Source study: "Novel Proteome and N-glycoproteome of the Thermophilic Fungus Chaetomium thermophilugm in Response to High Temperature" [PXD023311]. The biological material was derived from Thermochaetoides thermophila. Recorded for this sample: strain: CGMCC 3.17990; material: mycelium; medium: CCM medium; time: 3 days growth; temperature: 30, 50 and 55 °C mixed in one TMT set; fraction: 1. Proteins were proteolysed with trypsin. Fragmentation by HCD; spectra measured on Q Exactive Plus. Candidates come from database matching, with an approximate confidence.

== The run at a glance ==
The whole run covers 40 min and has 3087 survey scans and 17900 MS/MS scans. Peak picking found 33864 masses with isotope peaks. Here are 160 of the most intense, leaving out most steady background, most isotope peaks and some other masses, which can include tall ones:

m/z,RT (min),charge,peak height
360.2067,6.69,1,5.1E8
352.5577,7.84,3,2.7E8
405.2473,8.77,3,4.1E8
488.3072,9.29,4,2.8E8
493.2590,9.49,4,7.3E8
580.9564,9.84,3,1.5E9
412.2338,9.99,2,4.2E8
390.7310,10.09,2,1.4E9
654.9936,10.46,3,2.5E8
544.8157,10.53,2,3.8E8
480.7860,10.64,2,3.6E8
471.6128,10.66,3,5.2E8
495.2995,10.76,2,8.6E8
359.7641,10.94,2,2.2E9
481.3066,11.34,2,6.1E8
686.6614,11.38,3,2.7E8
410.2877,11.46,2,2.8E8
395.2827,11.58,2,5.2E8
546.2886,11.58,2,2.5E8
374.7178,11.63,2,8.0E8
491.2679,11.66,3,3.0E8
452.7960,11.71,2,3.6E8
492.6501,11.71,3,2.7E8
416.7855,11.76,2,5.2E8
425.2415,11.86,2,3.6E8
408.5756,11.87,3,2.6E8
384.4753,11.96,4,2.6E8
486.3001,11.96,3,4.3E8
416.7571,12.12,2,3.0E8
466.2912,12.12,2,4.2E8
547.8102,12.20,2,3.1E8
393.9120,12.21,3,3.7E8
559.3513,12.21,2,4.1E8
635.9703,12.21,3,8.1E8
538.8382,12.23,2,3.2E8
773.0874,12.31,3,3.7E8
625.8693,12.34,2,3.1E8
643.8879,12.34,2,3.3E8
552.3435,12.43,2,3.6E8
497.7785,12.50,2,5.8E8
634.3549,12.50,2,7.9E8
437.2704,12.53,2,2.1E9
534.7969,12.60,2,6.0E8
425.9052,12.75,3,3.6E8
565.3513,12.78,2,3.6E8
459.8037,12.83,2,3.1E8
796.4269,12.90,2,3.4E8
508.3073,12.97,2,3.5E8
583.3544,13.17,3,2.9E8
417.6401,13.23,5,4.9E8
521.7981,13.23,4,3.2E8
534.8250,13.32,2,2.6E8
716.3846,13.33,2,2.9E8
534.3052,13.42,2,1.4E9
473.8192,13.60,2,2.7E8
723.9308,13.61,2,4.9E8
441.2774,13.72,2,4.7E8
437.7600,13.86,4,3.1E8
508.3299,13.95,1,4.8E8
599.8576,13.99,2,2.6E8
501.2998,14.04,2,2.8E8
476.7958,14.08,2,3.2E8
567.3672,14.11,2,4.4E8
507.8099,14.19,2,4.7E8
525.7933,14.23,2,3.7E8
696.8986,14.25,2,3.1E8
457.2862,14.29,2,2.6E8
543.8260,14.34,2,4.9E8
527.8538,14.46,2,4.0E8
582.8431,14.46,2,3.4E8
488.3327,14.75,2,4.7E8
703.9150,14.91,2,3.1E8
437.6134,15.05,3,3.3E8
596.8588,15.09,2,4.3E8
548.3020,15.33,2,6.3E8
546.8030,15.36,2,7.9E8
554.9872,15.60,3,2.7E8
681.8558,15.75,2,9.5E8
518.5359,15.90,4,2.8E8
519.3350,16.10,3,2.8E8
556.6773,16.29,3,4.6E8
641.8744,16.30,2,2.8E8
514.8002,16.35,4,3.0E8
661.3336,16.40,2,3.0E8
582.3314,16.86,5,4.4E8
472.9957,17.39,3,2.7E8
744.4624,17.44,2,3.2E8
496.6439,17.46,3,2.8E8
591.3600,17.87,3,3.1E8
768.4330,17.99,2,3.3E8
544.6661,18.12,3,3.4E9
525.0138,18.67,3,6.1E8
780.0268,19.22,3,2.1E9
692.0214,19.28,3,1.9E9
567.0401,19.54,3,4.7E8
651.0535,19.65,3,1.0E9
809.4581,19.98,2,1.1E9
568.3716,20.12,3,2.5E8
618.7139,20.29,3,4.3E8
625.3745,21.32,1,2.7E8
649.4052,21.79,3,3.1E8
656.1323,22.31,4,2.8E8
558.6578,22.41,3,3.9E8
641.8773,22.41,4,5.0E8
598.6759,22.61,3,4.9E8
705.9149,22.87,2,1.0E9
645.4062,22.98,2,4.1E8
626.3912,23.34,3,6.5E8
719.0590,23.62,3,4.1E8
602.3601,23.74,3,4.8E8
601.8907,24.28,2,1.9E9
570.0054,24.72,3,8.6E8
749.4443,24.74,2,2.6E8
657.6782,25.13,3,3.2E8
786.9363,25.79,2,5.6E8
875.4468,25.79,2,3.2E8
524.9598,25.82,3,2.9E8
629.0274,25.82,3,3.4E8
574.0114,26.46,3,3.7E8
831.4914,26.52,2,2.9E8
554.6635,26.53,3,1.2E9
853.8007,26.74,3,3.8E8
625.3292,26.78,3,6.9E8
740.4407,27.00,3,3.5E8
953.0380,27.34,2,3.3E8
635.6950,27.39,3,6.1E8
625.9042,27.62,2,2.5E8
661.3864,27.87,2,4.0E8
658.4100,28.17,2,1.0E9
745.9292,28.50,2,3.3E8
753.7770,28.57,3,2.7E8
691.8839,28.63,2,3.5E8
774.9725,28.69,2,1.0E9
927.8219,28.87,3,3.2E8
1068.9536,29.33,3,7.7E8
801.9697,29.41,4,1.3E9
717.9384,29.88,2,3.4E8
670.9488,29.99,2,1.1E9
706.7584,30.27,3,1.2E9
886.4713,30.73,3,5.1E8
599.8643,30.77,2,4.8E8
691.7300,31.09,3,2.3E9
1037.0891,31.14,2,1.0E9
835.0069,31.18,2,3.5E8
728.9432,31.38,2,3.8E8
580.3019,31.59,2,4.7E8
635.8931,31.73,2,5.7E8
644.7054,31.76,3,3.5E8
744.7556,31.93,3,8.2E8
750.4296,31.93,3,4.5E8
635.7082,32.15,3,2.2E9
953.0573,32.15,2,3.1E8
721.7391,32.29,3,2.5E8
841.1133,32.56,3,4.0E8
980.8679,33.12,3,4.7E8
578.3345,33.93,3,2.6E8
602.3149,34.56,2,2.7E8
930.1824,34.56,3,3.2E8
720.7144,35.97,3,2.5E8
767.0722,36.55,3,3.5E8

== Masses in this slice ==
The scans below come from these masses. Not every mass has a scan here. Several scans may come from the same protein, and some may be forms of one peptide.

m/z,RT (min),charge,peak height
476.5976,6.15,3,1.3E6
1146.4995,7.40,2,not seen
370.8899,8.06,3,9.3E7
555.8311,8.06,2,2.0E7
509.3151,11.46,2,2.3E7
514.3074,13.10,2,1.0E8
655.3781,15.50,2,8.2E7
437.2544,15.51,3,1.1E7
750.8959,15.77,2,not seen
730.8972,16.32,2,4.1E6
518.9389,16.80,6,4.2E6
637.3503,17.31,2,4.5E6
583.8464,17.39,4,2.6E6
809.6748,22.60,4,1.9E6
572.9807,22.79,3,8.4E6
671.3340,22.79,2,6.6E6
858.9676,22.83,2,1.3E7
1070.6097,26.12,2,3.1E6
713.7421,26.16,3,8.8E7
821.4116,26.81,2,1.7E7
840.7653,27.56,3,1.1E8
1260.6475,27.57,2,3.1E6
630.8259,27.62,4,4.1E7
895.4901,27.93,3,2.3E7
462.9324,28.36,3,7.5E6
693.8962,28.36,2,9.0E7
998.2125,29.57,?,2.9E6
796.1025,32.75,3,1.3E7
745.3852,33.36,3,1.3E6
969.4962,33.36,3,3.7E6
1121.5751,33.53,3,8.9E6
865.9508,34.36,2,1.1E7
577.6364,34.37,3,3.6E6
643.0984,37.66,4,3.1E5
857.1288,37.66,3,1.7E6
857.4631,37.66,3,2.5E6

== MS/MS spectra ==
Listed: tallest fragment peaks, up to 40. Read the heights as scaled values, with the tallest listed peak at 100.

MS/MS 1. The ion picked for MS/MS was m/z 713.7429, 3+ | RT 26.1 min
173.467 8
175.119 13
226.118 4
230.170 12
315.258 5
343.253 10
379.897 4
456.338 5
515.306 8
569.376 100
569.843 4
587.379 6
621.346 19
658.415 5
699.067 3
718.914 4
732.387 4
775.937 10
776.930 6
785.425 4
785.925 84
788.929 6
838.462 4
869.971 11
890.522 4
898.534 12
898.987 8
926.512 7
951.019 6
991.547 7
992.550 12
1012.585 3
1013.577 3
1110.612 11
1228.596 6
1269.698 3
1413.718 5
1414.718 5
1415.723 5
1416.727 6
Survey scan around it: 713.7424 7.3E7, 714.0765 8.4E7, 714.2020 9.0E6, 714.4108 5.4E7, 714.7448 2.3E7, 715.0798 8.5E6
Peptide matches:
  [TMT6plex]-IIMATNRPDTLDPALLR (confident, 99%)
Protein: 26S protease subunit RPT4 (26S protease subunit SUG2)-like protein (CTHT_0003750, G0RZQ0, Chaetomium thermophilum)
Assignments:
- 569.376: y5
- 785.925: b12++
- 621.346: b9++
- 175.119: y1
- 230.170: tag ion
- 898.534: y8
- 869.971: b14++
- 1110.612: y10
- 343.253: b1
- 898.987: y16++
- 515.306: b7++
- 926.512: b15++
- 587.379: b3
- 776.930: y14++
- 456.338: b2
- 315.258: a1
- 658.415: b4
- 1012.585: b7-NH3

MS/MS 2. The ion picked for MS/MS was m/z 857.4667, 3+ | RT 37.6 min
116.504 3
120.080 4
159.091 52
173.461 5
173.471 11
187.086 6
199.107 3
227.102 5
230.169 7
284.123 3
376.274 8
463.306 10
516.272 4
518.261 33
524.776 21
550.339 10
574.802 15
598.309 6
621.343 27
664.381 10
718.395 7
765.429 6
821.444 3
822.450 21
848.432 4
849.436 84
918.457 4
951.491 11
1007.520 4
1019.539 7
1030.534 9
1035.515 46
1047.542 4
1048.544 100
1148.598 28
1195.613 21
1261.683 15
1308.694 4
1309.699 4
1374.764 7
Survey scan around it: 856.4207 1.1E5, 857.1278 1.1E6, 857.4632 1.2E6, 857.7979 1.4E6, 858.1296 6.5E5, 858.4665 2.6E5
Peptide matches:
  [TMT6plex]-YLDPMWLLLFPEGTNSSK[TMT6plex] with an M+1 precursor (confident, 99%)
Protein: Acyltransferase-like protein (CTHT_0068560, G0SH37, Chaetomium thermophilum)
Assignments:
- 1048.544: y8
- 849.436: b5
- 159.091: imm. W
- 1035.515: b6
- 1148.598: b7
- 621.343: b3
- 1195.613: y9
- 524.776: y8++
- 822.450: y6
- 1261.683: b8
- 951.491: y7
- 664.381: y4
- 550.339: y3
- 463.306: y2
- 1030.534: y8-H2O
- 376.274: y1
- 718.395: b4
- 230.169: tag ion
- 1374.764: b9
- 598.309: y9++
- 765.429: y5
- 227.102: internal-PE
- 1007.520: a6
- 120.080: imm. F
- 1309.699: y10 isotope
- 1308.694: y10
- 199.107: internal-PE-CO
- 821.444: a5
- 284.123: internal-PEG

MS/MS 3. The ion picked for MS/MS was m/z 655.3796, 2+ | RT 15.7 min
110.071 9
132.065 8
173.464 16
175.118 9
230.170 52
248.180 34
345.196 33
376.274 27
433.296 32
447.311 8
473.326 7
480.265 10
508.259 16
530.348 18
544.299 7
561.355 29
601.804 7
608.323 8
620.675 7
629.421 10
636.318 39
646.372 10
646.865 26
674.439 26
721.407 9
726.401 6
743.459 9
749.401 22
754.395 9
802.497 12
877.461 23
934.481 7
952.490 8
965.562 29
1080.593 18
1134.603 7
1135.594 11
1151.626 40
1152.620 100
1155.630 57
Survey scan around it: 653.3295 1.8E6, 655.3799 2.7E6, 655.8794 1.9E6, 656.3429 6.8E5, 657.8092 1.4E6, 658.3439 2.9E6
Peptide matches:
  [TMT6plex]-DYQLQGK[TMT6plex] (confident, 99%)
Protein: D-isomer specific 2-hydroxyacid dehydrogenase NAD-binding domain-containing protein (CTHT_0064520, G0SEP8, Chaetomium thermophilum)
Assignments:
- 230.170: tag ion
- 636.318: b3
- 345.196: b1
- 433.296: y2
- 965.562: y6
- 561.355: y3
- 376.274: y1
- 646.865: prec-NH3++
- 674.439: y4
- 877.461: b5
- 749.401: b4
- 508.259: b2
- 802.497: y5
- 646.372: prec-H2O++
- 480.265: a2
- 721.407: a4
- 608.323: a3
- 934.481: b6

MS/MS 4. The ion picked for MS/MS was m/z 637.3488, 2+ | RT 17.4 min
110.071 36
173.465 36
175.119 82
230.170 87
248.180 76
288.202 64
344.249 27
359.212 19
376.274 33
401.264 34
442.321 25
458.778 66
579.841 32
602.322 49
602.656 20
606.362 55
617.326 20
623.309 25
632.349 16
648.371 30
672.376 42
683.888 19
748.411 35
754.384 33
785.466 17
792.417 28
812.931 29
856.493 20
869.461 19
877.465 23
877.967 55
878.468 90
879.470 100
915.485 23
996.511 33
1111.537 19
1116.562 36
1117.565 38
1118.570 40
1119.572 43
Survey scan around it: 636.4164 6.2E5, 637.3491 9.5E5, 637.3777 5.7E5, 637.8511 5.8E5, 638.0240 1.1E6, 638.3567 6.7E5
Peptide matches:
  [TMT6plex]-EALELANER (confident, 99%)
Protein: MIT domain-containing protein (CTHT_0046930, G0S9S0, Chaetomium thermophilum)
Assignments:
- 230.170: tag ion
- 175.119: y1
- 602.322: y5
- 672.376: b4
- 915.485: y8
- 856.493: b6
- 359.212: b1
- 785.466: b5
Further peaks fit a co-eluting peptide: [TMT6plex]-VK[TMT6plex]DDLEHAEEIR (3+, m/z 638.02): y2 288.202, y5 617.326, y6 754.384, y8 996.511, y9 1111.537

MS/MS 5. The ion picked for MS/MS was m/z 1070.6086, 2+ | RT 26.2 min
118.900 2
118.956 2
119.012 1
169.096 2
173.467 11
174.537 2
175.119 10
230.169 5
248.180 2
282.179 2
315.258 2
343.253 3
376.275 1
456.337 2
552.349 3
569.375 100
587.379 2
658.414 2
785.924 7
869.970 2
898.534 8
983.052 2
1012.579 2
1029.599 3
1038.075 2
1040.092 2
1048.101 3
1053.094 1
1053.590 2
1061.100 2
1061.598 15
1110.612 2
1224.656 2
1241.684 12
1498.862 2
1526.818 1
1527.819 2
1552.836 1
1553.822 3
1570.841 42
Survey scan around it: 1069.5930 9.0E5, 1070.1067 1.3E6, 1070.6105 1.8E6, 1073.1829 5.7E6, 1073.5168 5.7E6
Peptide matches:
  [TMT6plex]-IIMATNRPDTLDPALLR with an M+1 precursor (confident, 99%)
Protein: 26S protease subunit RPT4 (26S protease subunit SUG2)-like protein (CTHT_0003750, G0RZQ0, Chaetomium thermophilum)
Assignments:
- 569.375: y5
- 1570.841: b12
- 1061.598: prec-NH3++
- 1241.684: b9
- 175.119: y1
- 898.534: y8
- 785.924: b12++
- 230.169: tag ion
- 552.349: y5-NH3
- 343.253: b1
- 1553.822: b12-NH3
- 1029.599: b7
- 1110.612: y10
- 315.258: a1
- 282.179: internal-PAL
- 1012.579: b7-NH3
- 869.970: b14++
- 587.379: b3
- 1061.100: prec-H2O++
- 983.052: b16++
- 658.414: b4
- 169.096: internal-PA
- 1224.656: b9-NH3
- 456.337: b2
- 1552.836: y14

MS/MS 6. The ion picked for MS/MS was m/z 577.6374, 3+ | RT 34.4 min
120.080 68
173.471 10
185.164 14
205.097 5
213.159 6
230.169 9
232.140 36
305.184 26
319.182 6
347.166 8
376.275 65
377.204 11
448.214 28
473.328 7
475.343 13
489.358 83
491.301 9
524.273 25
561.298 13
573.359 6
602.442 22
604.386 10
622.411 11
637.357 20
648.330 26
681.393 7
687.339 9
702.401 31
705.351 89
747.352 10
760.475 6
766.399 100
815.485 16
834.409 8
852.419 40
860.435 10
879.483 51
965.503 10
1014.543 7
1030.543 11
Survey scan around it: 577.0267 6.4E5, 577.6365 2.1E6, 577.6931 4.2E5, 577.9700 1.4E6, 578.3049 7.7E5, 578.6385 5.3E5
Peptide matches:
  [TMT6plex]-M[Oxidation]FIELFGSLTDGR (confident, 99%)
Protein: Aldehyde-forming enzyme-like protein (CTHT_0050960, G0SD93, Chaetomium thermophilum)
Assignments:
- 766.399: b4
- 705.351: y7
- 120.080: imm. F
- 879.483: b5
- 852.419: y8
- 232.140: y2
- 702.401: b4-CH4SO
- 448.214: y4
- 648.330: y6
- 524.273: b2
- 637.357: b3
- 815.485: b5-CH4SO
- 561.298: y5
- 377.204: b1
- 965.503: y9
- 230.169: tag ion
- 687.339: y7-H2O
- 834.409: y8-H2O
- 347.166: y3
- 573.359: b3-CH4SO
- 205.097: internal-FG
Further peaks fit a co-eluting peptide: [TMT6plex]-IC[Carbamidomethyl]EDILGVLDK[TMT6plex] (3+, m/z 578.33): y1 376.275, y2 491.301, y3 604.386, b4 747.352, y5 760.475, b5 860.435, b7 1030.543

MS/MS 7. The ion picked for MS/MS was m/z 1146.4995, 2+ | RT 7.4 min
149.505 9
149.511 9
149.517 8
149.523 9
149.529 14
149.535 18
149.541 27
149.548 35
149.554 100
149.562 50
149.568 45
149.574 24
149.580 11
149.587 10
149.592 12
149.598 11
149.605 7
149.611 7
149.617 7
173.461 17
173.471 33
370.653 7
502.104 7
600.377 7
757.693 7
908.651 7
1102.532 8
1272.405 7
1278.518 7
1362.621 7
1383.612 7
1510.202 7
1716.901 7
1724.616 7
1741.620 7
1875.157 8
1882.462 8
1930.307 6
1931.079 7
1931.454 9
Peptide matches: none found

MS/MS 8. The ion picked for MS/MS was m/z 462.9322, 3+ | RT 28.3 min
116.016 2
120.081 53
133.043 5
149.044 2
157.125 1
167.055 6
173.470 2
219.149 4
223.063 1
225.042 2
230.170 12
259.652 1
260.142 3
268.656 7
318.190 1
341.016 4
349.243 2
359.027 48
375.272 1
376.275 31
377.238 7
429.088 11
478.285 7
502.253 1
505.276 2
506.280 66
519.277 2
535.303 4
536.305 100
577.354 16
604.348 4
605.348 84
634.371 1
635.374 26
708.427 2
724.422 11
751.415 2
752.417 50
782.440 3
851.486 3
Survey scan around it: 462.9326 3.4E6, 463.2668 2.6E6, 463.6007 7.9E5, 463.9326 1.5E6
Peptide matches:
  [TMT6plex]-FEVFVC[Carbamidomethyl]K[TMT6plex] (confident, 99%)
Protein: Probable lysine--tRNA ligase, cytoplasmic (CTHT_0044380, G0S934, Chaetomium thermophilum)
Assignments:
- 536.305: y2
- 605.348: b3
- 506.280: b2
- 120.081: imm. F
- 752.417: b4
- 376.275: y1
- 635.374: y3
- 577.354: a3
- 230.170: tag ion
- 724.422: a4
- 268.656: y2++
- 478.285: a2
- 377.238: b1
- 133.043: imm. C(cam)
- 260.142: y2-NH3++
- 851.486: b5
- 782.440: y4
- 349.243: a1
- 519.277: y2-NH3
- 318.190: y3++

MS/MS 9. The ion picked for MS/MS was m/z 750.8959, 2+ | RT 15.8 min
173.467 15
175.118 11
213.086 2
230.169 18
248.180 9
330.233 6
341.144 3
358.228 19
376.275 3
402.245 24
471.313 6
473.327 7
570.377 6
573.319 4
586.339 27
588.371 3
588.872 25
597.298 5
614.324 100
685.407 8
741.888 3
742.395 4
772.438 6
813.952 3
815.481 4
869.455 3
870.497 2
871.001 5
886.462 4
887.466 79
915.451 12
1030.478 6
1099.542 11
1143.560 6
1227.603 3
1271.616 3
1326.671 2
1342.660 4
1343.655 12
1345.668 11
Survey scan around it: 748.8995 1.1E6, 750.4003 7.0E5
Peptide matches:
  [TMT6plex]-QLDVSDPDQVR (confident, 99%)
Protein: Major facilitator superfamily (MFS) profile domain-containing protein (CTHT_0033850, G0S5W4, Chaetomium thermophilum)
Assignments:
- 614.324: y5
- 887.466: b6
- 586.339: b3
- 402.245: y3
- 358.228: b1
- 230.169: tag ion
- 915.451: y8
- 175.118: y1
- 1099.542: b8
- 685.407: b4
- 1143.560: y10
- 471.313: b2
- 772.438: b5
- 1030.478: y9
- 330.233: a1
- 597.298: y5-NH3
- 742.395: prec-H2O++ isotope
- 1227.603: b9
- 869.455: b6-H2O
- 341.144: internal-PDQ
- 741.888: prec-H2O++
- 213.086: internal-DP
- 1326.671: b10

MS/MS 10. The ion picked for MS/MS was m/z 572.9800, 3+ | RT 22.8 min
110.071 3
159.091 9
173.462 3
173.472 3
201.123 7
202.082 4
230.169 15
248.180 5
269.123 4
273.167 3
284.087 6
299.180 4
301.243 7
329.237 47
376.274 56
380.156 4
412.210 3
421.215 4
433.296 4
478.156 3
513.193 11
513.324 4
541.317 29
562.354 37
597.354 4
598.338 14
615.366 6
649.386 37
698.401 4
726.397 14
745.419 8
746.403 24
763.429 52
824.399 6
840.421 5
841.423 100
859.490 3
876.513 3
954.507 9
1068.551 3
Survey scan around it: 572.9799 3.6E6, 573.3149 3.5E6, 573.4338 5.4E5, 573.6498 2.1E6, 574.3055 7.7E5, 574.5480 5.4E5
Peptide matches:
  [TMT6plex]-VPDGQDINSWK[TMT6plex] (confident, 99%)
Protein: lytic cellulose monooxygenase (C4-dehydrogenating) (CTHT_0007530, G0RYQ6, Chaetomium thermophilum)
Assignments:
- 841.423: b6
- 376.274: y1
- 763.429: y4
- 329.237: b1
- 562.354: y2
- 649.386: y3
- 541.317: b3
- 746.403: y4-NH3
- 230.169: tag ion
- 598.338: b4
- 726.397: b5
- 513.193: internal-PDGQD
- 954.507: b7
- 159.091: imm. W
- 745.419: y4-H2O
- 301.243: a1
- 824.399: b6-NH3
- 513.324: a3
- 202.082: internal-NS
- 698.401: a5
- 273.167: y2-NH3++
- 1068.551: b8
- 876.513: y5
- 859.490: y5-NH3

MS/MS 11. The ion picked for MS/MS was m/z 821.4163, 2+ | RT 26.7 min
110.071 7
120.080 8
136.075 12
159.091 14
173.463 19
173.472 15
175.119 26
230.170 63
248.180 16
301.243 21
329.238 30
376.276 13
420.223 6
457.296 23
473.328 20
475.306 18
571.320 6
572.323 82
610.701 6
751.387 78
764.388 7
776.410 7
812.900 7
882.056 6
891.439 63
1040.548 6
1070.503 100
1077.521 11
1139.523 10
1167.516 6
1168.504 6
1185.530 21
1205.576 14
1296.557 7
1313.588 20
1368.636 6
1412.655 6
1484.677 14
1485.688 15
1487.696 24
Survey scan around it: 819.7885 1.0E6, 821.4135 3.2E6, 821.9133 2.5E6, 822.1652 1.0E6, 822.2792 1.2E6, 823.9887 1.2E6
Peptide matches:
  [TMT6plex]-VQN[Deamidated]GFDWQYVR (confident, 99%)
Protein: lytic cellulose monooxygenase (C4-dehydrogenating) (CTHT_0007530, G0RYQ6, Chaetomium thermophilum)
Assignments:
- 1070.503: y8
- 572.323: b3
- 751.387: y5
- 891.439: b6
- 230.170: tag ion
- 329.238: b1
- 175.119: y1
- 457.296: b2
- 301.243: a1
- 1185.530: y9
- 1313.588: y10
- 159.091: imm. W
- 1205.576: b8
- 136.075: imm. Y
- 1077.521: b7
- 120.080: imm. F
- 1296.557: y10-NH3
- 812.900: prec-NH3++
- 776.410: b5
- 420.223: y3-NH3
- 1368.636: b9
- 1168.504: y9-NH3
- 1167.516: y9-H2O

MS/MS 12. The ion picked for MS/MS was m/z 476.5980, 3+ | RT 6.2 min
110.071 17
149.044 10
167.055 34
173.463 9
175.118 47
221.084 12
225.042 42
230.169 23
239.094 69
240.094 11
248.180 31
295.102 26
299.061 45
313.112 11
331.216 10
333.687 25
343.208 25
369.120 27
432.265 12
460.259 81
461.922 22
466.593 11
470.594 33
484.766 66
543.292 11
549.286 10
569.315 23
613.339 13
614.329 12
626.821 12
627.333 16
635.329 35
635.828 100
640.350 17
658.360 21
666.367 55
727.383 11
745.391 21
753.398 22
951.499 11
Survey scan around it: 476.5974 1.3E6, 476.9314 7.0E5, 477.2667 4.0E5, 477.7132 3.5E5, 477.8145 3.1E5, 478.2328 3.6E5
Peptide matches:
  [TMT6plex]-TEPTSPSRPAR (confident, 99%)
Protein: N-acetyltransferase-like protein (CTHT_0064840, G0SG30, Chaetomium thermophilum)
Assignments:
- 460.259: b2
- 484.766: y9++
- 666.367: y6-NH3
- 175.118: y1
- 470.594: prec-H2O+++
- 343.208: y3
- 333.687: y6-NH3++
- 230.169: tag ion
- 569.315: y5-NH3
- 753.398: y7-NH3
- 745.391: b5
- 658.360: b4
- 640.350: b4-H2O
- 627.333: b10++
- 432.265: a2
- 543.292: b8++
- 951.499: y9-NH3
- 727.383: b5-H2O
- 331.216: b1
- 549.286: y10++

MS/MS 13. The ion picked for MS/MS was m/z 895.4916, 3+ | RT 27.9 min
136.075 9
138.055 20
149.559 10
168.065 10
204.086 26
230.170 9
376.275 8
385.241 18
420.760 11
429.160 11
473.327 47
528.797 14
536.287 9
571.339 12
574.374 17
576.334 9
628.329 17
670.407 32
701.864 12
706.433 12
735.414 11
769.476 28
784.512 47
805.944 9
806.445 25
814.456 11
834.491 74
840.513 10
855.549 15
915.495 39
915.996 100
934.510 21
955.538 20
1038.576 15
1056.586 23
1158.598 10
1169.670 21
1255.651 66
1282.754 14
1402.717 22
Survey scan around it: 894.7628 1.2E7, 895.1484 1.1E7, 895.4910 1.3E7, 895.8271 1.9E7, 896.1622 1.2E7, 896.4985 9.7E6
Peptide matches:
  [TMT6plex]-QNVVVADTLIFPSHQAGAGVLYR (confident, 99%)
Protein: Major facilitator superfamily (MFS) profile domain-containing protein (CTHT_0033850, G0S5W4, Chaetomium thermophilum)
Assignments:
- 1255.651: y12
- 670.407: b4
- 769.476: b5
- 806.445: y8
- 1056.586: b8
- 1402.717: y13
- 934.510: y9
- 1169.670: b9
- 955.538: b7
- 628.329: y12++
- 1038.576: b8-H2O
- 1282.754: b10
- 571.339: b3
- 701.864: y13++
- 735.414: y7
- 1158.598: y11
- 840.513: b6
- 230.170: tag ion
- 136.075: imm. Y
- 536.287: y10++
- 805.944: y15-H2O++

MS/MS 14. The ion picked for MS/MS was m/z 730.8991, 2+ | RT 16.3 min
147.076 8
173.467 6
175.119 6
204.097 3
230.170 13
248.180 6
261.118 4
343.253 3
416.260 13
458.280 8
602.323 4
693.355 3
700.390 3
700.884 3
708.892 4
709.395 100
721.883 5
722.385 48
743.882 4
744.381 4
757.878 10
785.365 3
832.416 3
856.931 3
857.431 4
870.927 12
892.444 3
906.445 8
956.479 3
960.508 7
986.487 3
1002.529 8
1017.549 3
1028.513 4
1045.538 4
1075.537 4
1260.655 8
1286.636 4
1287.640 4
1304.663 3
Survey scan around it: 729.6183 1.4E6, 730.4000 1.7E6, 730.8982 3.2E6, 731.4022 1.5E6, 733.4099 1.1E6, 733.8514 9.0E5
Peptide matches:
  [TMT6plex]-ISGDASVADQIR (probable, 90%)
Protein: Acyltransferase-like protein (CTHT_0068560, G0SH37, Chaetomium thermophilum)
Assignments:
- 722.385: prec-NH3++
- 230.170: tag ion
- 416.260: y3
- 175.119: y1
- 1045.538: b9
- 343.253: b1
- 956.479: y9-H2O

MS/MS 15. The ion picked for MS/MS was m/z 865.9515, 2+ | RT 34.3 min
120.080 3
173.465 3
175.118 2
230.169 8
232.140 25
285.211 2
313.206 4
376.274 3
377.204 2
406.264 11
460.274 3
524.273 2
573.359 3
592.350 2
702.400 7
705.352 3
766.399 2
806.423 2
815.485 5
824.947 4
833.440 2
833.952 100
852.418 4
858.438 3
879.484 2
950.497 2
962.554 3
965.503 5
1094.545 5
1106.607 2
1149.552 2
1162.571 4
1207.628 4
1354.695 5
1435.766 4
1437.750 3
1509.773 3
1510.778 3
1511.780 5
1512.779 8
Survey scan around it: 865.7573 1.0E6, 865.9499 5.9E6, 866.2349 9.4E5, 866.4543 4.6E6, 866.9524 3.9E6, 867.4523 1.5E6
The same neutral mass as scan 6, at another charge and at about the same time. Recurring here: scan 6's b1, b2, b4, b5, y2, y7, y8 and y9.
Peptide matches:
  [TMT6plex]-M[Oxidation]FIELFGSLTDGR (confident, 99%)
Protein: Aldehyde-forming enzyme-like protein (CTHT_0050960, G0SD93, Chaetomium thermophilum)
Assignments:
- 833.952: prec-CH4SO++
- 232.140: y2
- 230.169: tag ion
- 702.400: b4-CH4SO
- 815.485: b5-CH4SO
- 1094.545: y10
- 1354.695: y12
- 965.503: y9
- 852.418: y8
- 1435.766: b11-CH4SO
- 1207.628: y11
- 460.274: b2-CH4SO
- 705.352: y7
- 573.359: b3-CH4SO
- 962.554: b6-CH4SO
- 120.080: imm. F
- 377.204: b1
- 879.484: b5
- 766.399: b4
- 175.118: y1
- 1106.607: b8-CH4SO
- 524.273: b2

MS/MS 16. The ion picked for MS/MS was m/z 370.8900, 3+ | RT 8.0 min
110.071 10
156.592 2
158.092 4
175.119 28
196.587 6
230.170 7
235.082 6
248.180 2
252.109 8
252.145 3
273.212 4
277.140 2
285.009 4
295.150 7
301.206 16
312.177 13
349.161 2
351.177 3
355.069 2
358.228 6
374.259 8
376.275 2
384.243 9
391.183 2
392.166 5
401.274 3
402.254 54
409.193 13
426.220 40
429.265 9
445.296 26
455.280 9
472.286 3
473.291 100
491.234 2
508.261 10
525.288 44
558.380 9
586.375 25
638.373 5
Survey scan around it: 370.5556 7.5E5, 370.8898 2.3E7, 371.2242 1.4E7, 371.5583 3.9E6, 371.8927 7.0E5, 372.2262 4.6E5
Peptide matches:
  [TMT6plex]-ATAIVNHR (confident, 99%)
Protein: Peptidase M20 dimerisation domain-containing protein (CTHT_0031810, G0S4V5, Chaetomium thermophilum)
Assignments:
- 473.291: b3
- 402.254: b2
- 525.288: y4
- 426.220: y3
- 175.119: y1
- 445.296: a3
- 586.375: b4
- 301.206: b1
- 409.193: y3-NH3
- 312.177: y2
- 110.071: imm. H
- 508.261: y4-NH3
- 384.243: b2-H2O
- 455.280: b3-H2O
- 558.380: a4
- 252.109: internal-NH
- 374.259: a2
- 230.170: tag ion
- 295.150: y2-NH3
- 638.373: y5
- 273.212: a1
- 158.092: y1-NH3
- 351.177: internal-VNH
- 156.592: y2++

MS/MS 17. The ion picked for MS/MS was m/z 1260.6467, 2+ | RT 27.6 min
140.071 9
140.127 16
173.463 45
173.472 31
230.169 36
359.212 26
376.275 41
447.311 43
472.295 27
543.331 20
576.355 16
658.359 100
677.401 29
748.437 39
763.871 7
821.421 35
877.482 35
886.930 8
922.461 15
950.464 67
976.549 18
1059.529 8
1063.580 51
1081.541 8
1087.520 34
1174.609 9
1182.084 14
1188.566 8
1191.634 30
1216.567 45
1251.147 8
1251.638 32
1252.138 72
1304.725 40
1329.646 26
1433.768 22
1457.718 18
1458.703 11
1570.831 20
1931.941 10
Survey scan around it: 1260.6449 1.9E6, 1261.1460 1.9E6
Peptide matches:
  [TMT6plex]-ELADYEHELQSVEATEAK[TMT6plex] (confident, 99%)
Protein: N-acetyltransferase-like protein (CTHT_0064840, G0SG30, Chaetomium thermophilum)
Assignments:
- 658.359: b4
- 1252.138: prec-NH3++
- 950.464: b6
- 1063.580: y8
- 1216.567: b8
- 447.311: y2
- 376.275: y1
- 1304.725: y10
- 748.437: y5
- 230.169: tag ion
- 877.482: y6
- 821.421: b5
- 1087.520: b7
- 1251.638: prec-H2O++
- 1191.634: y9
- 677.401: y4
- 472.295: b2
- 1329.646: b9
- 359.212: b1
- 1433.768: y11
- 543.331: b3
- 1570.831: y12
- 1457.718: b10
- 976.549: y7
- 576.355: y3
- 1174.609: y9-NH3
- 1081.541: y17++
- 1059.529: a7
- 886.930: b13++
- 1188.566: a8
- 763.871: b11-H2O++

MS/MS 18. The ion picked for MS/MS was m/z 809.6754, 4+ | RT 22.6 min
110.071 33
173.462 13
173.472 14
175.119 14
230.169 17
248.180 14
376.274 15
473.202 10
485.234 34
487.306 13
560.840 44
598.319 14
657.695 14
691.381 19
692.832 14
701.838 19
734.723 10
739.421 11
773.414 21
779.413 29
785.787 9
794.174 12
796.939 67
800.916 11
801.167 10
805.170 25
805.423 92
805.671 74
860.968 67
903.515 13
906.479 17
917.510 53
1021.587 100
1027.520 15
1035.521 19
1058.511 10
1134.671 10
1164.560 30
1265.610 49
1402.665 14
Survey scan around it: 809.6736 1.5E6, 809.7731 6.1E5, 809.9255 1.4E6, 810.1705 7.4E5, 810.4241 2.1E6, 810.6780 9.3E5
Peptide matches:
  [TMT6plex]-VTGEK[TMT6plex]FPPYDQLHTEETNQFLQR (confident, 99%)
Protein: Probable lysine--tRNA ligase, cytoplasmic (CTHT_0044380, G0S934, Chaetomium thermophilum)
Assignments:
- 805.423: y6
- 860.968: b11++
- 796.939: b10++
- 917.510: b12++
- 1265.610: y10
- 560.840: b6++
- 110.071: imm. H
- 1164.560: y9
- 805.170: prec-H2O++++
- 701.838: y11++
- 691.381: y5
- 1035.521: y8
- 906.479: y7
- 230.169: tag ion
- 692.832: y11-H2O++
- 1402.665: y11
- 657.695: b13+++
- 175.119: y1
- 487.306: b3
- 739.421: b9++
- 473.202: internal-PPYD
- 1058.511: y17++

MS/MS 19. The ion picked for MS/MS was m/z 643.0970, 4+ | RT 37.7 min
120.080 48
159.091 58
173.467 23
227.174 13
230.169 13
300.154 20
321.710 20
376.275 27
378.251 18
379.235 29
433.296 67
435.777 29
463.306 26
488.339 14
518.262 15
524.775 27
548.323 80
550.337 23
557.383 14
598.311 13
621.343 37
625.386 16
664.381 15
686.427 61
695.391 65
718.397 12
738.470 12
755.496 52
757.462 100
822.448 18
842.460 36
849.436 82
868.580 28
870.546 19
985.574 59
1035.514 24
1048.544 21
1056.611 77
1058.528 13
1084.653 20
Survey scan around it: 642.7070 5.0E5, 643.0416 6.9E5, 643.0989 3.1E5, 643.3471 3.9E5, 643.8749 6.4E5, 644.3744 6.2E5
Peptide matches:
  [TMT6plex]-YLDPMWLLLFPEGTNSSK[TMT6plex] (confident, 99%)
Protein: Acyltransferase-like protein (CTHT_0068560, G0SH37, Chaetomium thermophilum)
Assignments:
- 849.436: b5
- 159.091: imm. W
- 120.080: imm. F
- 621.343: b3
- 524.775: y8++
- 376.275: y1
- 463.306: y2
- 1035.514: b6
- 550.337: y3
- 1048.544: y8
- 822.448: y6
- 664.381: y4
- 230.169: tag ion
- 598.311: y9++
- 718.397: b4

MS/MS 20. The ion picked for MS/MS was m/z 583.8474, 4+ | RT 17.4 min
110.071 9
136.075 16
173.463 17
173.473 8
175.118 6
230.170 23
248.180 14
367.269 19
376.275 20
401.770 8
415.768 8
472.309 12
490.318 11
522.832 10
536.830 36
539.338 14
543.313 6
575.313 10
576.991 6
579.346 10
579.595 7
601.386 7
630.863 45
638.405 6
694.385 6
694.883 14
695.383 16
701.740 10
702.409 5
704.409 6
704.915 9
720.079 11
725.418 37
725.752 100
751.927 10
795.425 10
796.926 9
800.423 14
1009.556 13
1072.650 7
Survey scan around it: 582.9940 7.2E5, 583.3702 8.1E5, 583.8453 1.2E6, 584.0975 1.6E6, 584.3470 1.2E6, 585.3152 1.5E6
Peptide matches:
  [TMT6plex]-K[TMT6plex]GWLEPGEEDK[TMT6plex]K[TMT6plex] (probable, 90%)
Protein: Uncharacterized protein (CTHT_0049630, G0SBB5, Chaetomium thermophilum)
Assignments:
- 630.863: y7++
- 536.830: b5++
- 230.170: tag ion
- 376.275: y1
- 367.269: y2++
- 695.383: y8++
- 800.423: b10++
- 472.309: b4++
- 751.927: y9++
- 579.346: prec-H2O++++
- 415.768: b3++
- 1072.650: b5
- 579.595: prec-NH3++++

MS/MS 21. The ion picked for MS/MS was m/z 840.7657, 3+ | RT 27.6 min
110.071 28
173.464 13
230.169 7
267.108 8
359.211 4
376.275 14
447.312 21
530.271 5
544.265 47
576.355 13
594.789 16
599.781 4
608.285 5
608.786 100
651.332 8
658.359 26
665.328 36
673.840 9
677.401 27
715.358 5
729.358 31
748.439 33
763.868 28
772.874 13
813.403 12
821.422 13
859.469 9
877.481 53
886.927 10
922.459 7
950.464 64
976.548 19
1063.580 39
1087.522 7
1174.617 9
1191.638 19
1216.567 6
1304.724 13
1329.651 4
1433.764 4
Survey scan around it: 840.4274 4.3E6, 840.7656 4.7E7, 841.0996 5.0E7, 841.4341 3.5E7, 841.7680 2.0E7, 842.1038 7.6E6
The same neutral mass as scan 17, in a different charge state and at about the same time. Recurring here: scan 17's y4, y5, y6, y7, y8, y9, y10 and y11.
Peptide matches:
  [TMT6plex]-ELADYEHELQSVEATEAK[TMT6plex] (confident, 99%)
Protein: N-acetyltransferase-like protein (CTHT_0064840, G0SG30, Chaetomium thermophilum)
Assignments:
- 608.786: b8++
- 950.464: b6
- 877.481: y6
- 544.265: b7++
- 1063.580: y8
- 665.328: b9++
- 748.439: y5
- 729.358: b10++
- 763.868: b11-H2O++
- 110.071: imm. H
- 677.401: y4
- 658.359: b4
- 447.312: y2
- 976.548: y7
- 1191.638: y9
- 376.275: y1
- 821.422: b5
- 1304.724: y10
- 772.874: b11++
- 576.355: y3
- 813.403: b12-H2O++
- 886.927: b13++
- 1174.617: y9-NH3
- 859.469: y6-H2O
- 267.108: internal-EH
- 230.169: tag ion
- 1087.522: b7
- 1216.567: b8
- 359.211: b1
- 1329.651: b9
- 1433.764: y11
- 599.781: b8-H2O++

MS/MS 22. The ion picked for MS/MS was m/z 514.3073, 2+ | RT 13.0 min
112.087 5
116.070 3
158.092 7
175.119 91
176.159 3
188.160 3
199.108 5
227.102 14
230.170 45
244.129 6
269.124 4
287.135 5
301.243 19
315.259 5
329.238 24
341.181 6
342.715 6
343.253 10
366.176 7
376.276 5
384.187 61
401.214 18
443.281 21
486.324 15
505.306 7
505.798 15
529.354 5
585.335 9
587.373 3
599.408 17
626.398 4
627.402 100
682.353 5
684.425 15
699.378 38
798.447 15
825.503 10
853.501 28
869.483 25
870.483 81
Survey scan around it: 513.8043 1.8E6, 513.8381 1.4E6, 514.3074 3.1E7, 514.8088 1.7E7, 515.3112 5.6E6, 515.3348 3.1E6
Peptide matches:
  [TMT6plex]-VNALPER (probable, 95%)
Protein: Peptidase M20 dimerisation domain-containing protein (CTHT_0031810, G0S4V5, Chaetomium thermophilum)
Assignments:
- 627.402: b4
- 175.119: y1
- 384.187: y3-NH3
- 230.170: tag ion
- 699.378: y6
- 853.501: b6
- 329.238: b1
- 443.281: b2
- 301.243: a1
- 401.214: y3
- 599.408: a4
- 505.798: prec-NH3++
- 486.324: a3
- 227.102: internal-PE
- 825.503: a6
- 585.335: y5
- 505.306: prec-H2O++
- 158.092: y1-NH3
- 112.087: imm. R-NH3
- 682.353: y6-NH3
- 287.135: y2-NH3
- 199.108: internal-PE-CO

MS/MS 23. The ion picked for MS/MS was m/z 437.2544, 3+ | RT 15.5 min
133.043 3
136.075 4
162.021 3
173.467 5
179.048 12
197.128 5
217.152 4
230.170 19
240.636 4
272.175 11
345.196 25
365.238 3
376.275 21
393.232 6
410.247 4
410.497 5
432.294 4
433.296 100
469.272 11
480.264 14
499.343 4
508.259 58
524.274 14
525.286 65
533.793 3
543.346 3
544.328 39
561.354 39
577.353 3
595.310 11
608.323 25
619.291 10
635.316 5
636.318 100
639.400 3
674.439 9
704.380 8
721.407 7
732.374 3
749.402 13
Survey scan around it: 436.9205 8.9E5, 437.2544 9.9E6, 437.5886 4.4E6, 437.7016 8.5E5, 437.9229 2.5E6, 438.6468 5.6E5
Same neutral mass as scan 3, at another charge and at about the same time. Shared peaks include scan 3's b1, b2, b3, b4, y1, y2, y3 and y4.
Peptide matches:
  [TMT6plex]-DYQLQGK[TMT6plex] (confident, 99%)
Protein: D-isomer specific 2-hydroxyacid dehydrogenase NAD-binding domain-containing protein (CTHT_0064520, G0SEP8, Chaetomium thermophilum)
Assignments:
- 433.296: y2
- 636.318: b3
- 508.259: b2
- 561.354: y3
- 544.328: y3-NH3
- 345.196: b1
- 608.323: a3
- 376.275: y1
- 230.170: tag ion
- 480.264: a2
- 749.402: b4
- 619.291: b3-NH3
- 674.439: y4
- 721.407: a4
- 136.075: imm. Y
- 217.152: y2++
- 732.374: b4-NH3
- 543.346: y3-H2O

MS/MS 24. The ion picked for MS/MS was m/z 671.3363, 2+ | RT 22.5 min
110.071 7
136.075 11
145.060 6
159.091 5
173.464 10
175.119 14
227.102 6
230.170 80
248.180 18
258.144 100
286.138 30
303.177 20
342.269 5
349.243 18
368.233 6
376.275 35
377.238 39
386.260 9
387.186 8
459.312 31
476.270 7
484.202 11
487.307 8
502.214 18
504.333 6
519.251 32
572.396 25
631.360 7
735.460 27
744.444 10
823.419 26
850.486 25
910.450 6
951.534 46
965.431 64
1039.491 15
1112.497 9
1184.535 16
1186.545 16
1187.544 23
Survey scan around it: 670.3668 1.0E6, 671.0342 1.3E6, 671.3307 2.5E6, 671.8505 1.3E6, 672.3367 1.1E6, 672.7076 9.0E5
Peptide matches:
  [TMT6plex]-FPFSDSEQR (confident, 99%)
Protein: Probable lysine--tRNA ligase, cytoplasmic (CTHT_0044380, G0S934, Chaetomium thermophilum)
Assignments:
- 230.170: tag ion
- 965.431: y8
- 377.238: b1
- 519.251: y4
- 823.419: b5
- 303.177: y2
- 349.243: a1
- 1039.491: b7
- 175.119: y1
- 910.450: b6

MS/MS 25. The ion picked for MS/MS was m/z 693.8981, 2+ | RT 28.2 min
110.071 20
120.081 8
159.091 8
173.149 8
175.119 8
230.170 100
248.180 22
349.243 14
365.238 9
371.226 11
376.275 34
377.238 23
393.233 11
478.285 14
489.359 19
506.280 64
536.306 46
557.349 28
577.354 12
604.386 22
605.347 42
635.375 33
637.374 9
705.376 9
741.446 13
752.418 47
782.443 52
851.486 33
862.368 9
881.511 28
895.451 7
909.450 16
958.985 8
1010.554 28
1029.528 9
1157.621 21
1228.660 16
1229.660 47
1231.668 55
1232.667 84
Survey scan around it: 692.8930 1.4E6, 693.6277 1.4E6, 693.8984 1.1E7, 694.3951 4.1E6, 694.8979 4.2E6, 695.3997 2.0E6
The same neutral mass as scan 8, at another charge and at about the same time. Shared peaks include that scan's b2, b3, b4, b5, y1, y2, y3 and y4.
Peptide matches:
  [TMT6plex]-FEVFVC[Carbamidomethyl]K[TMT6plex] (confident, 99%)
Protein: Probable lysine--tRNA ligase, cytoplasmic (CTHT_0044380, G0S934, Chaetomium thermophilum)
Assignments:
- 230.170: tag ion
- 506.280: b2
- 782.443: y4
- 752.418: b4
- 536.306: y2
- 605.347: b3
- 376.275: y1
- 851.486: b5
- 635.375: y3
- 881.511: y5
- 1010.554: y6
- 377.238: b1
- 478.285: a2
- 349.243: a1
- 577.354: a3
- 120.081: imm. F

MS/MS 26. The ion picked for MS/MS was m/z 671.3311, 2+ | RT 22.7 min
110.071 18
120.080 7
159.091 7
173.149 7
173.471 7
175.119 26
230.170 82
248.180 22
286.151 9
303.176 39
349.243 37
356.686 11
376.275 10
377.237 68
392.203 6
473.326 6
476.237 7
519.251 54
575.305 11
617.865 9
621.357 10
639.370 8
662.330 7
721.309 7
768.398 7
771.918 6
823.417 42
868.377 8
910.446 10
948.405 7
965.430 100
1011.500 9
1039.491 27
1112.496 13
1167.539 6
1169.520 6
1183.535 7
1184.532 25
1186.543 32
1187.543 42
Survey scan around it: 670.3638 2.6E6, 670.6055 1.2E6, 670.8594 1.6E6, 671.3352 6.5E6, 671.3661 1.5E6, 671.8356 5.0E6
The same precursor as scan 24 and at about the same time. Recurring here: that scan's b1, b5, b6, b7, y1, y2, y4 and y8.
Peptide matches:
  [TMT6plex]-FPFSDSEQR (confident, 99%)
Protein: Probable lysine--tRNA ligase, cytoplasmic (CTHT_0044380, G0S934, Chaetomium thermophilum)
Assignments:
- 965.430: y8
- 230.170: tag ion
- 377.237: b1
- 519.251: y4
- 823.417: b5
- 303.176: y2
- 349.243: a1
- 1039.491: b7
- 175.119: y1
- 910.446: b6
- 621.357: b3
- 1011.500: a7
- 286.151: y2-NH3
- 868.377: y7
- 662.330: prec-H2O++
- 721.309: y6
- 120.080: imm. F
- 948.405: y8-NH3
- 1167.539: b8

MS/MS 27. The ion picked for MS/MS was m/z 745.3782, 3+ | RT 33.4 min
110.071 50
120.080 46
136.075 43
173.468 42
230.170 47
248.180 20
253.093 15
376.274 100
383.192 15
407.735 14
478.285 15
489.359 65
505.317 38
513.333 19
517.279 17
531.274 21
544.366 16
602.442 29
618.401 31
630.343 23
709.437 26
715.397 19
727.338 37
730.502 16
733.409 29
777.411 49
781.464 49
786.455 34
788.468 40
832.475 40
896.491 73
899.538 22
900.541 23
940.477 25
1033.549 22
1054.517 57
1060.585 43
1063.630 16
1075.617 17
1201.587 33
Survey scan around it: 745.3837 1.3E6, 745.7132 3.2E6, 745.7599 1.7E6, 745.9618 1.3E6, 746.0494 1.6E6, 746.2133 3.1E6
Peptide matches:
  [TMT6plex]-WDVFYNFHDYLEK[TMT6plex] (confident, 99%)
Protein: Peptidase M20 dimerisation domain-containing protein (CTHT_0031810, G0S4V5, Chaetomium thermophilum)
Assignments:
- 376.274: y1
- 896.491: y5
- 1054.517: b6
- 110.071: imm. H
- 781.464: y4
- 777.411: b4
- 230.170: tag ion
- 120.080: imm. F
- 136.075: imm. Y
- 505.317: y2
- 727.338: b9++
- 1201.587: b7
- 618.401: y3
- 940.477: b5
- 630.343: b3
- 1033.549: y6
- 531.274: b2
- 517.279: y6++
- 253.093: internal-HD

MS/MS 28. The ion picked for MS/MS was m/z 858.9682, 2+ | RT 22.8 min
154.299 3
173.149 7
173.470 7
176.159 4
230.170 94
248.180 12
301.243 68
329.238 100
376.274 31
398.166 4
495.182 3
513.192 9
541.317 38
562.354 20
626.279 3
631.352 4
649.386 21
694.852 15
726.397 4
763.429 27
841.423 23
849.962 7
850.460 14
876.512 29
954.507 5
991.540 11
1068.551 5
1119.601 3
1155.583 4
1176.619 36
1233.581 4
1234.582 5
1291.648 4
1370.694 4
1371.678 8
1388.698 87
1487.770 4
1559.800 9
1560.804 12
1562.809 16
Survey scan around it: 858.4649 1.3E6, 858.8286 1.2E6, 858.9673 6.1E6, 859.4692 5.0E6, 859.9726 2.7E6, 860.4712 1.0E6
The same neutral mass as scan 10, in a different charge state and at about the same time. The peaks in common include scan 10's b6, b7, b8, y1, y2, y3, y4 and y5.
Peptide matches:
  [TMT6plex]-VPDGQDINSWK[TMT6plex] (confident, 99%)
Protein: lytic cellulose monooxygenase (C4-dehydrogenating) (CTHT_0007530, G0RYQ6, Chaetomium thermophilum)
Assignments:
- 329.238: b1
- 230.170: tag ion
- 1388.698: y10
- 301.243: a1
- 541.317: b3
- 1176.619: y8
- 376.274: y1
- 876.512: y5
- 763.429: y4
- 841.423: b6
- 649.386: y3
- 562.354: y2
- 694.852: y10++
- 850.460: prec-NH3++
- 991.540: y6
- 513.192: internal-PDGQD
- 1371.678: y10-NH3
- 849.962: prec-H2O++
- 954.507: b7
- 1068.551: b8
- 1291.648: y9
- 1155.583: b9
- 1370.694: y10-H2O
- 726.397: b5
- 398.166: internal-PDGQ
- 1119.601: y7
- 626.279: internal-PDGQDI

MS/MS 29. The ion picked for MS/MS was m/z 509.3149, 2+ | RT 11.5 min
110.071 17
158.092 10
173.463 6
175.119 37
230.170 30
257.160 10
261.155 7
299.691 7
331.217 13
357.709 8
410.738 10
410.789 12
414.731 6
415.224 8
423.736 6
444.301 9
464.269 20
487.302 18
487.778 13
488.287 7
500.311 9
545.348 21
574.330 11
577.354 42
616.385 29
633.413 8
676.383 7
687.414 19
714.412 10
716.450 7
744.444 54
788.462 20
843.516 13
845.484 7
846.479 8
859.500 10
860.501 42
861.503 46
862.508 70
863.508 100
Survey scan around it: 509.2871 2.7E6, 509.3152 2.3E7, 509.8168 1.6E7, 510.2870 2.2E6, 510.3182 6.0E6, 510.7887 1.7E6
Peptide matches:
  [TMT6plex]-TITAQVR (confident, 99%)
Protein: Aldehyde-forming enzyme-like protein (CTHT_0050960, G0SD93, Chaetomium thermophilum)
Assignments:
- 744.444: b5
- 175.119: y1
- 230.170: tag ion
- 616.385: b4
- 545.348: b3
- 687.414: y6
- 331.217: b1
- 843.516: b6
- 574.330: y5
- 158.092: y1-NH3
- 257.160: y2-NH3
- 500.311: prec-H2O++
- 444.301: b2
- 716.450: a5

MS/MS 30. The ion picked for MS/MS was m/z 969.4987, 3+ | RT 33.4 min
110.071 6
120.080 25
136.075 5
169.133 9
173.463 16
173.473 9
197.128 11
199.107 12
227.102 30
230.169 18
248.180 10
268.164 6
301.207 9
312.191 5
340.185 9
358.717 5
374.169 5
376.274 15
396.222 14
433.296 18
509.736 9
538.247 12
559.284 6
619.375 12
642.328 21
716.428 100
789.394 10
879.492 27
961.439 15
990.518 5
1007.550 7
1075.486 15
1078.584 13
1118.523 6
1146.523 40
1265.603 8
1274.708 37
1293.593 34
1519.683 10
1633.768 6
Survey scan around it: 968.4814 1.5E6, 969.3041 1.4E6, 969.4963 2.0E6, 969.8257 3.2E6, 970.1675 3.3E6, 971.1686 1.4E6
Peptide matches:
  [TMT6plex]-APEDFGDGGAFPEIPVAQYPWGK[TMT6plex] (confident, 99%)
Protein: Pre-mRNA-processing protein 45 (CTHT_0061180, G0SF87, Chaetomium thermophilum)
Assignments:
- 716.428: y4
- 1146.523: b10
- 1274.708: y9
- 1293.593: b11
- 227.102: internal-PE
- 879.492: y5
- 120.080: imm. F
- 642.328: b4
- 230.169: tag ion
- 433.296: y2
- 376.274: y1
- 961.439: b7
- 1075.486: b9
- 396.222: internal-PVAQ
- 1078.584: y7
- 619.375: y3
- 199.107: internal-PE-CO
- 197.128: internal-PV
- 789.394: b5
- 1519.683: b13
- 340.185: internal-PEI
- 169.133: internal-PV-CO
- 301.207: b1
- 1265.603: a11
- 1007.550: y6
- 1118.523: a10
- 559.284: internal-PVAQY
- 268.164: internal-PVA
- 136.075: imm. Y
- 990.518: y6-NH3
- 374.169: internal-FPE
- 358.717: y4++

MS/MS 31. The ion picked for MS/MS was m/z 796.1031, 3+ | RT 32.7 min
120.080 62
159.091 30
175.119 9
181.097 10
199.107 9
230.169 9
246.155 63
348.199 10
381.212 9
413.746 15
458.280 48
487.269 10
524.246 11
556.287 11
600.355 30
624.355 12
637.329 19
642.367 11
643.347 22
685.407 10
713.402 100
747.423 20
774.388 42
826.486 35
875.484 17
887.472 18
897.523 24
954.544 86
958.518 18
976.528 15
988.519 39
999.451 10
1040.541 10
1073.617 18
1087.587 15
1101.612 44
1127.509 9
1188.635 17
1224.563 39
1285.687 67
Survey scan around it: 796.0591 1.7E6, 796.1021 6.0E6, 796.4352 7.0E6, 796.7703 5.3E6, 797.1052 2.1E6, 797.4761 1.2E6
Peptide matches:
  [TMT6plex]-LDPSAIAGFPTVTLHLYDAR (confident, 99%)
Protein: D-isomer specific 2-hydroxyacid dehydrogenase NAD-binding domain-containing protein (CTHT_0064520, G0SEP8, Chaetomium thermophilum)
Assignments:
- 713.402: b5
- 954.544: b8
- 1285.687: y11
- 246.155: y2
- 120.080: imm. F
- 458.280: b2
- 1101.612: b9
- 774.388: y6
- 988.519: y8
- 826.486: b6
- 897.523: b7
- 643.347: y11++
- 637.329: y5
- 1073.617: a9
- 887.472: y7
- 1188.635: y10
- 875.484: b15++
- 1087.587: y9
- 624.355: b4-H2O
- 524.246: y4
- 642.367: b4
- 181.097: y3++
- 685.407: a5
- 175.119: y1
- 199.107: internal-PT
- 230.169: tag ion
Further peaks fit a co-eluting peptide: [TMT6plex]-DAALFQTWPGAGAAEDAYFR (3+, m/z 796.06): b3 487.269, y4 556.287, b4 600.355, b5 747.423, b7 976.528, y9 999.451, y11 1127.509, y12 1224.563

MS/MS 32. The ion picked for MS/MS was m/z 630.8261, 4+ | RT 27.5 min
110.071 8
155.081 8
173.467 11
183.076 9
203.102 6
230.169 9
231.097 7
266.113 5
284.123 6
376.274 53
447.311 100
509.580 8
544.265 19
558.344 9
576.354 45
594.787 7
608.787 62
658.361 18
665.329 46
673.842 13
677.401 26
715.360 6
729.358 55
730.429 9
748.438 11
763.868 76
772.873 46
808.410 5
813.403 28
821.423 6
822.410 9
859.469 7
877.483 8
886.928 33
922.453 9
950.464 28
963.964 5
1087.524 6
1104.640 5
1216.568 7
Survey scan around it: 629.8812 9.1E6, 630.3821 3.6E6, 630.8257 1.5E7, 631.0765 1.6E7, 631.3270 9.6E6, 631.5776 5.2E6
The same neutral mass as scan 21, in a different charge state and at about the same time. Shared peaks include scan 21's b11++, b13++, y1, y2, y3, y4, y5 and y6.
Peptide matches:
  [TMT6plex]-ELADYEHELQSVEATEAK[TMT6plex] (confident, 99%)
Protein: N-acetyltransferase-like protein (CTHT_0064840, G0SG30, Chaetomium thermophilum)
Assignments:
- 447.311: y2
- 763.868: b11-H2O++
- 608.787: b8++
- 729.358: b10++
- 376.274: y1
- 665.329: b9++
- 772.873: b11++
- 576.354: y3
- 886.928: b13++
- 813.403: b12-H2O++
- 950.464: b6
- 677.401: y4
- 544.265: b7++
- 658.361: b4
- 748.438: y5
- 558.344: y3-H2O
- 922.453: b14++
- 730.429: y5-H2O
- 822.410: b12++
- 230.169: tag ion
- 877.483: y6
- 110.071: imm. H
- 231.097: internal-TE
- 1216.568: b8
- 859.469: y6-H2O
- 821.423: b5
- 1087.524: b7
- 203.102: internal-TE-CO
- 963.964: b15-H2O++

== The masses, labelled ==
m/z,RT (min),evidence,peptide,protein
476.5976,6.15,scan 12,[TMT6plex]-TEPTSPSRPAR,N-acetyltransferase-like protein (G0SG30)
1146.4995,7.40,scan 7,unknown,-
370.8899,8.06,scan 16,[TMT6plex]-ATAIVNHR,Peptidase M20 dimerisation domain-containing protein (G0S4V5)
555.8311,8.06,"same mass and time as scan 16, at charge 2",[TMT6plex]-ATAIVNHR,Peptidase M20 dimerisation domain-containing protein (G0S4V5)
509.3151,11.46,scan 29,[TMT6plex]-TITAQVR,Aldehyde-forming enzyme-like protein (G0SD93)
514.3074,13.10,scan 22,[TMT6plex]-VNALPER,Peptidase M20 dimerisation domain-containing protein (G0S4V5)
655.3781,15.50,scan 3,[TMT6plex]-DYQLQGK[TMT6plex],D-isomer specific 2-hydroxyacid dehydrogenase NAD-binding domain-containing protein (G0SEP8)
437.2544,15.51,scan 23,[TMT6plex]-DYQLQGK[TMT6plex],D-isomer specific 2-hydroxyacid dehydrogenase NAD-binding domain-containing protein (G0SEP8)
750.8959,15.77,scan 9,[TMT6plex]-QLDVSDPDQVR,Major facilitator superfamily (MFS) profile domain-containing protein (G0S5W4)
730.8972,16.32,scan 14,[TMT6plex]-ISGDASVADQIR,Acyltransferase-like protein (G0SH37)
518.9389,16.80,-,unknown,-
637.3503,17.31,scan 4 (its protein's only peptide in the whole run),[TMT6plex]-EALELANER,MIT domain-containing protein (G0S9S0) (rests on one peptide)
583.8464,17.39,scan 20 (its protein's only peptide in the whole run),[TMT6plex]-K[TMT6plex]GWLEPGEEDK[TMT6plex]K[TMT6plex],Uncharacterized protein (G0SBB5) (rests on one peptide)
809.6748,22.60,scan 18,[TMT6plex]-VTGEK[TMT6plex]FPPYDQLHTEETNQFLQR,"Probable lysine--tRNA ligase, cytoplasmic (G0S934)"
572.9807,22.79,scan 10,[TMT6plex]-VPDGQDINSWK[TMT6plex],lytic cellulose monooxygenase (C4-dehydrogenating) (G0RYQ6)
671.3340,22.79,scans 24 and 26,[TMT6plex]-FPFSDSEQR,"Probable lysine--tRNA ligase, cytoplasmic (G0S934)"
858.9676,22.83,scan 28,[TMT6plex]-VPDGQDINSWK[TMT6plex],lytic cellulose monooxygenase (C4-dehydrogenating) (G0RYQ6)
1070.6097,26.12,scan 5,[TMT6plex]-IIMATNRPDTLDPALLR with an M+1 precursor,26S protease subunit RPT4 (26S protease subunit SUG2)-like protein (G0RZQ0)
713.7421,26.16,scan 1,[TMT6plex]-IIMATNRPDTLDPALLR,26S protease subunit RPT4 (26S protease subunit SUG2)-like protein (G0RZQ0)
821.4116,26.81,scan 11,[TMT6plex]-VQN[Deamidated]GFDWQYVR,lytic cellulose monooxygenase (C4-dehydrogenating) (G0RYQ6)
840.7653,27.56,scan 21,[TMT6plex]-ELADYEHELQSVEATEAK[TMT6plex],N-acetyltransferase-like protein (G0SG30)
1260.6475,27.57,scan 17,[TMT6plex]-ELADYEHELQSVEATEAK[TMT6plex],N-acetyltransferase-like protein (G0SG30)
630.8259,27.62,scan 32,[TMT6plex]-ELADYEHELQSVEATEAK[TMT6plex],N-acetyltransferase-like protein (G0SG30)
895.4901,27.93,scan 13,[TMT6plex]-QNVVVADTLIFPSHQAGAGVLYR,Major facilitator superfamily (MFS) profile domain-containing protein (G0S5W4)
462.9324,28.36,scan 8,[TMT6plex]-FEVFVC[Carbamidomethyl]K[TMT6plex],"Probable lysine--tRNA ligase, cytoplasmic (G0S934)"
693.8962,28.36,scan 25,[TMT6plex]-FEVFVC[Carbamidomethyl]K[TMT6plex],"Probable lysine--tRNA ligase, cytoplasmic (G0S934)"
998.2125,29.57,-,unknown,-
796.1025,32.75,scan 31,[TMT6plex]-LDPSAIAGFPTVTLHLYDAR,D-isomer specific 2-hydroxyacid dehydrogenase NAD-binding domain-containing protein (G0SEP8)
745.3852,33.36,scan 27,[TMT6plex]-WDVFYNFHDYLEK[TMT6plex],Peptidase M20 dimerisation domain-containing protein (G0S4V5)
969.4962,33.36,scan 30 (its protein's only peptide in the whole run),[TMT6plex]-APEDFGDGGAFPEIPVAQYPWGK[TMT6plex],Pre-mRNA-processing protein 45 (G0SF87) (rests on one peptide)
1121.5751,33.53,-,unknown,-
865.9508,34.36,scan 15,[TMT6plex]-M[Oxidation]FIELFGSLTDGR,Aldehyde-forming enzyme-like protein (G0SD93)
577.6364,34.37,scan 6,[TMT6plex]-M[Oxidation]FIELFGSLTDGR,Aldehyde-forming enzyme-like protein (G0SD93)
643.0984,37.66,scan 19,[TMT6plex]-YLDPMWLLLFPEGTNSSK[TMT6plex],Acyltransferase-like protein (G0SH37)
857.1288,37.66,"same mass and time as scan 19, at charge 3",[TMT6plex]-YLDPMWLLLFPEGTNSSK[TMT6plex],Acyltransferase-like protein (G0SH37)
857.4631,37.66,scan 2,[TMT6plex]-YLDPMWLLLFPEGTNSSK[TMT6plex] with an M+1 precursor,Acyltransferase-like protein (G0SH37)

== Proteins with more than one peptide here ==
- Scans 2, 14 and 19: 2 peptides of Acyltransferase-like protein (CTHT_0068560, G0SH37, Chaetomium thermophilum). These scans cover residues 108-119 and 220-237 of its 416 residues.
- Scans 3, 23 and 31: 2 peptides of D-isomer specific 2-hydroxyacid dehydrogenase NAD-binding domain-containing protein (CTHT_0064520, G0SEP8, Chaetomium thermophilum). These scans cover residues 11-30 and 120-126 of its 316 residues.
- Scans 6, 15 and 29: 2 peptides of Aldehyde-forming enzyme-like protein (CTHT_0050960, G0SD93, Chaetomium thermophilum). These scans cover residues 240-246 and 263-275 of its 283 residues.
- Scans 8, 18, 24, 25 and 26: 3 peptides of Probable lysine--tRNA ligase, cytoplasmic (CTHT_0044380, G0S934, Chaetomium thermophilum). These scans cover residues 237-245, 420-442 and 503-509 of its 656 residues.
- Scans 9 and 13: 2 peptides of Major facilitator superfamily (MFS) profile domain-containing protein (CTHT_0033850, G0S5W4, Chaetomium thermophilum). These scans cover residues 536-546 and 713-735 of its 738 residues.
- Scans 10, 11 and 28: 2 peptides of lytic cellulose monooxygenase (C4-dehydrogenating) (CTHT_0007530, G0RYQ6, Chaetomium thermophilum). These scans cover residues 25-35 and 97-107 of its 226 residues.
- Scans 12, 17, 21 and 32: 2 peptides of N-acetyltransferase-like protein (CTHT_0064840, G0SG30, Chaetomium thermophilum). These scans cover residues 24-41 and 65-75 of its 185 residues.
- Scans 16, 22 and 27: 3 peptides of Peptidase M20 dimerisation domain-containing protein (CTHT_0031810, G0S4V5, Chaetomium thermophilum). These scans cover residues 130-142 and 422-436 of its 589 residues.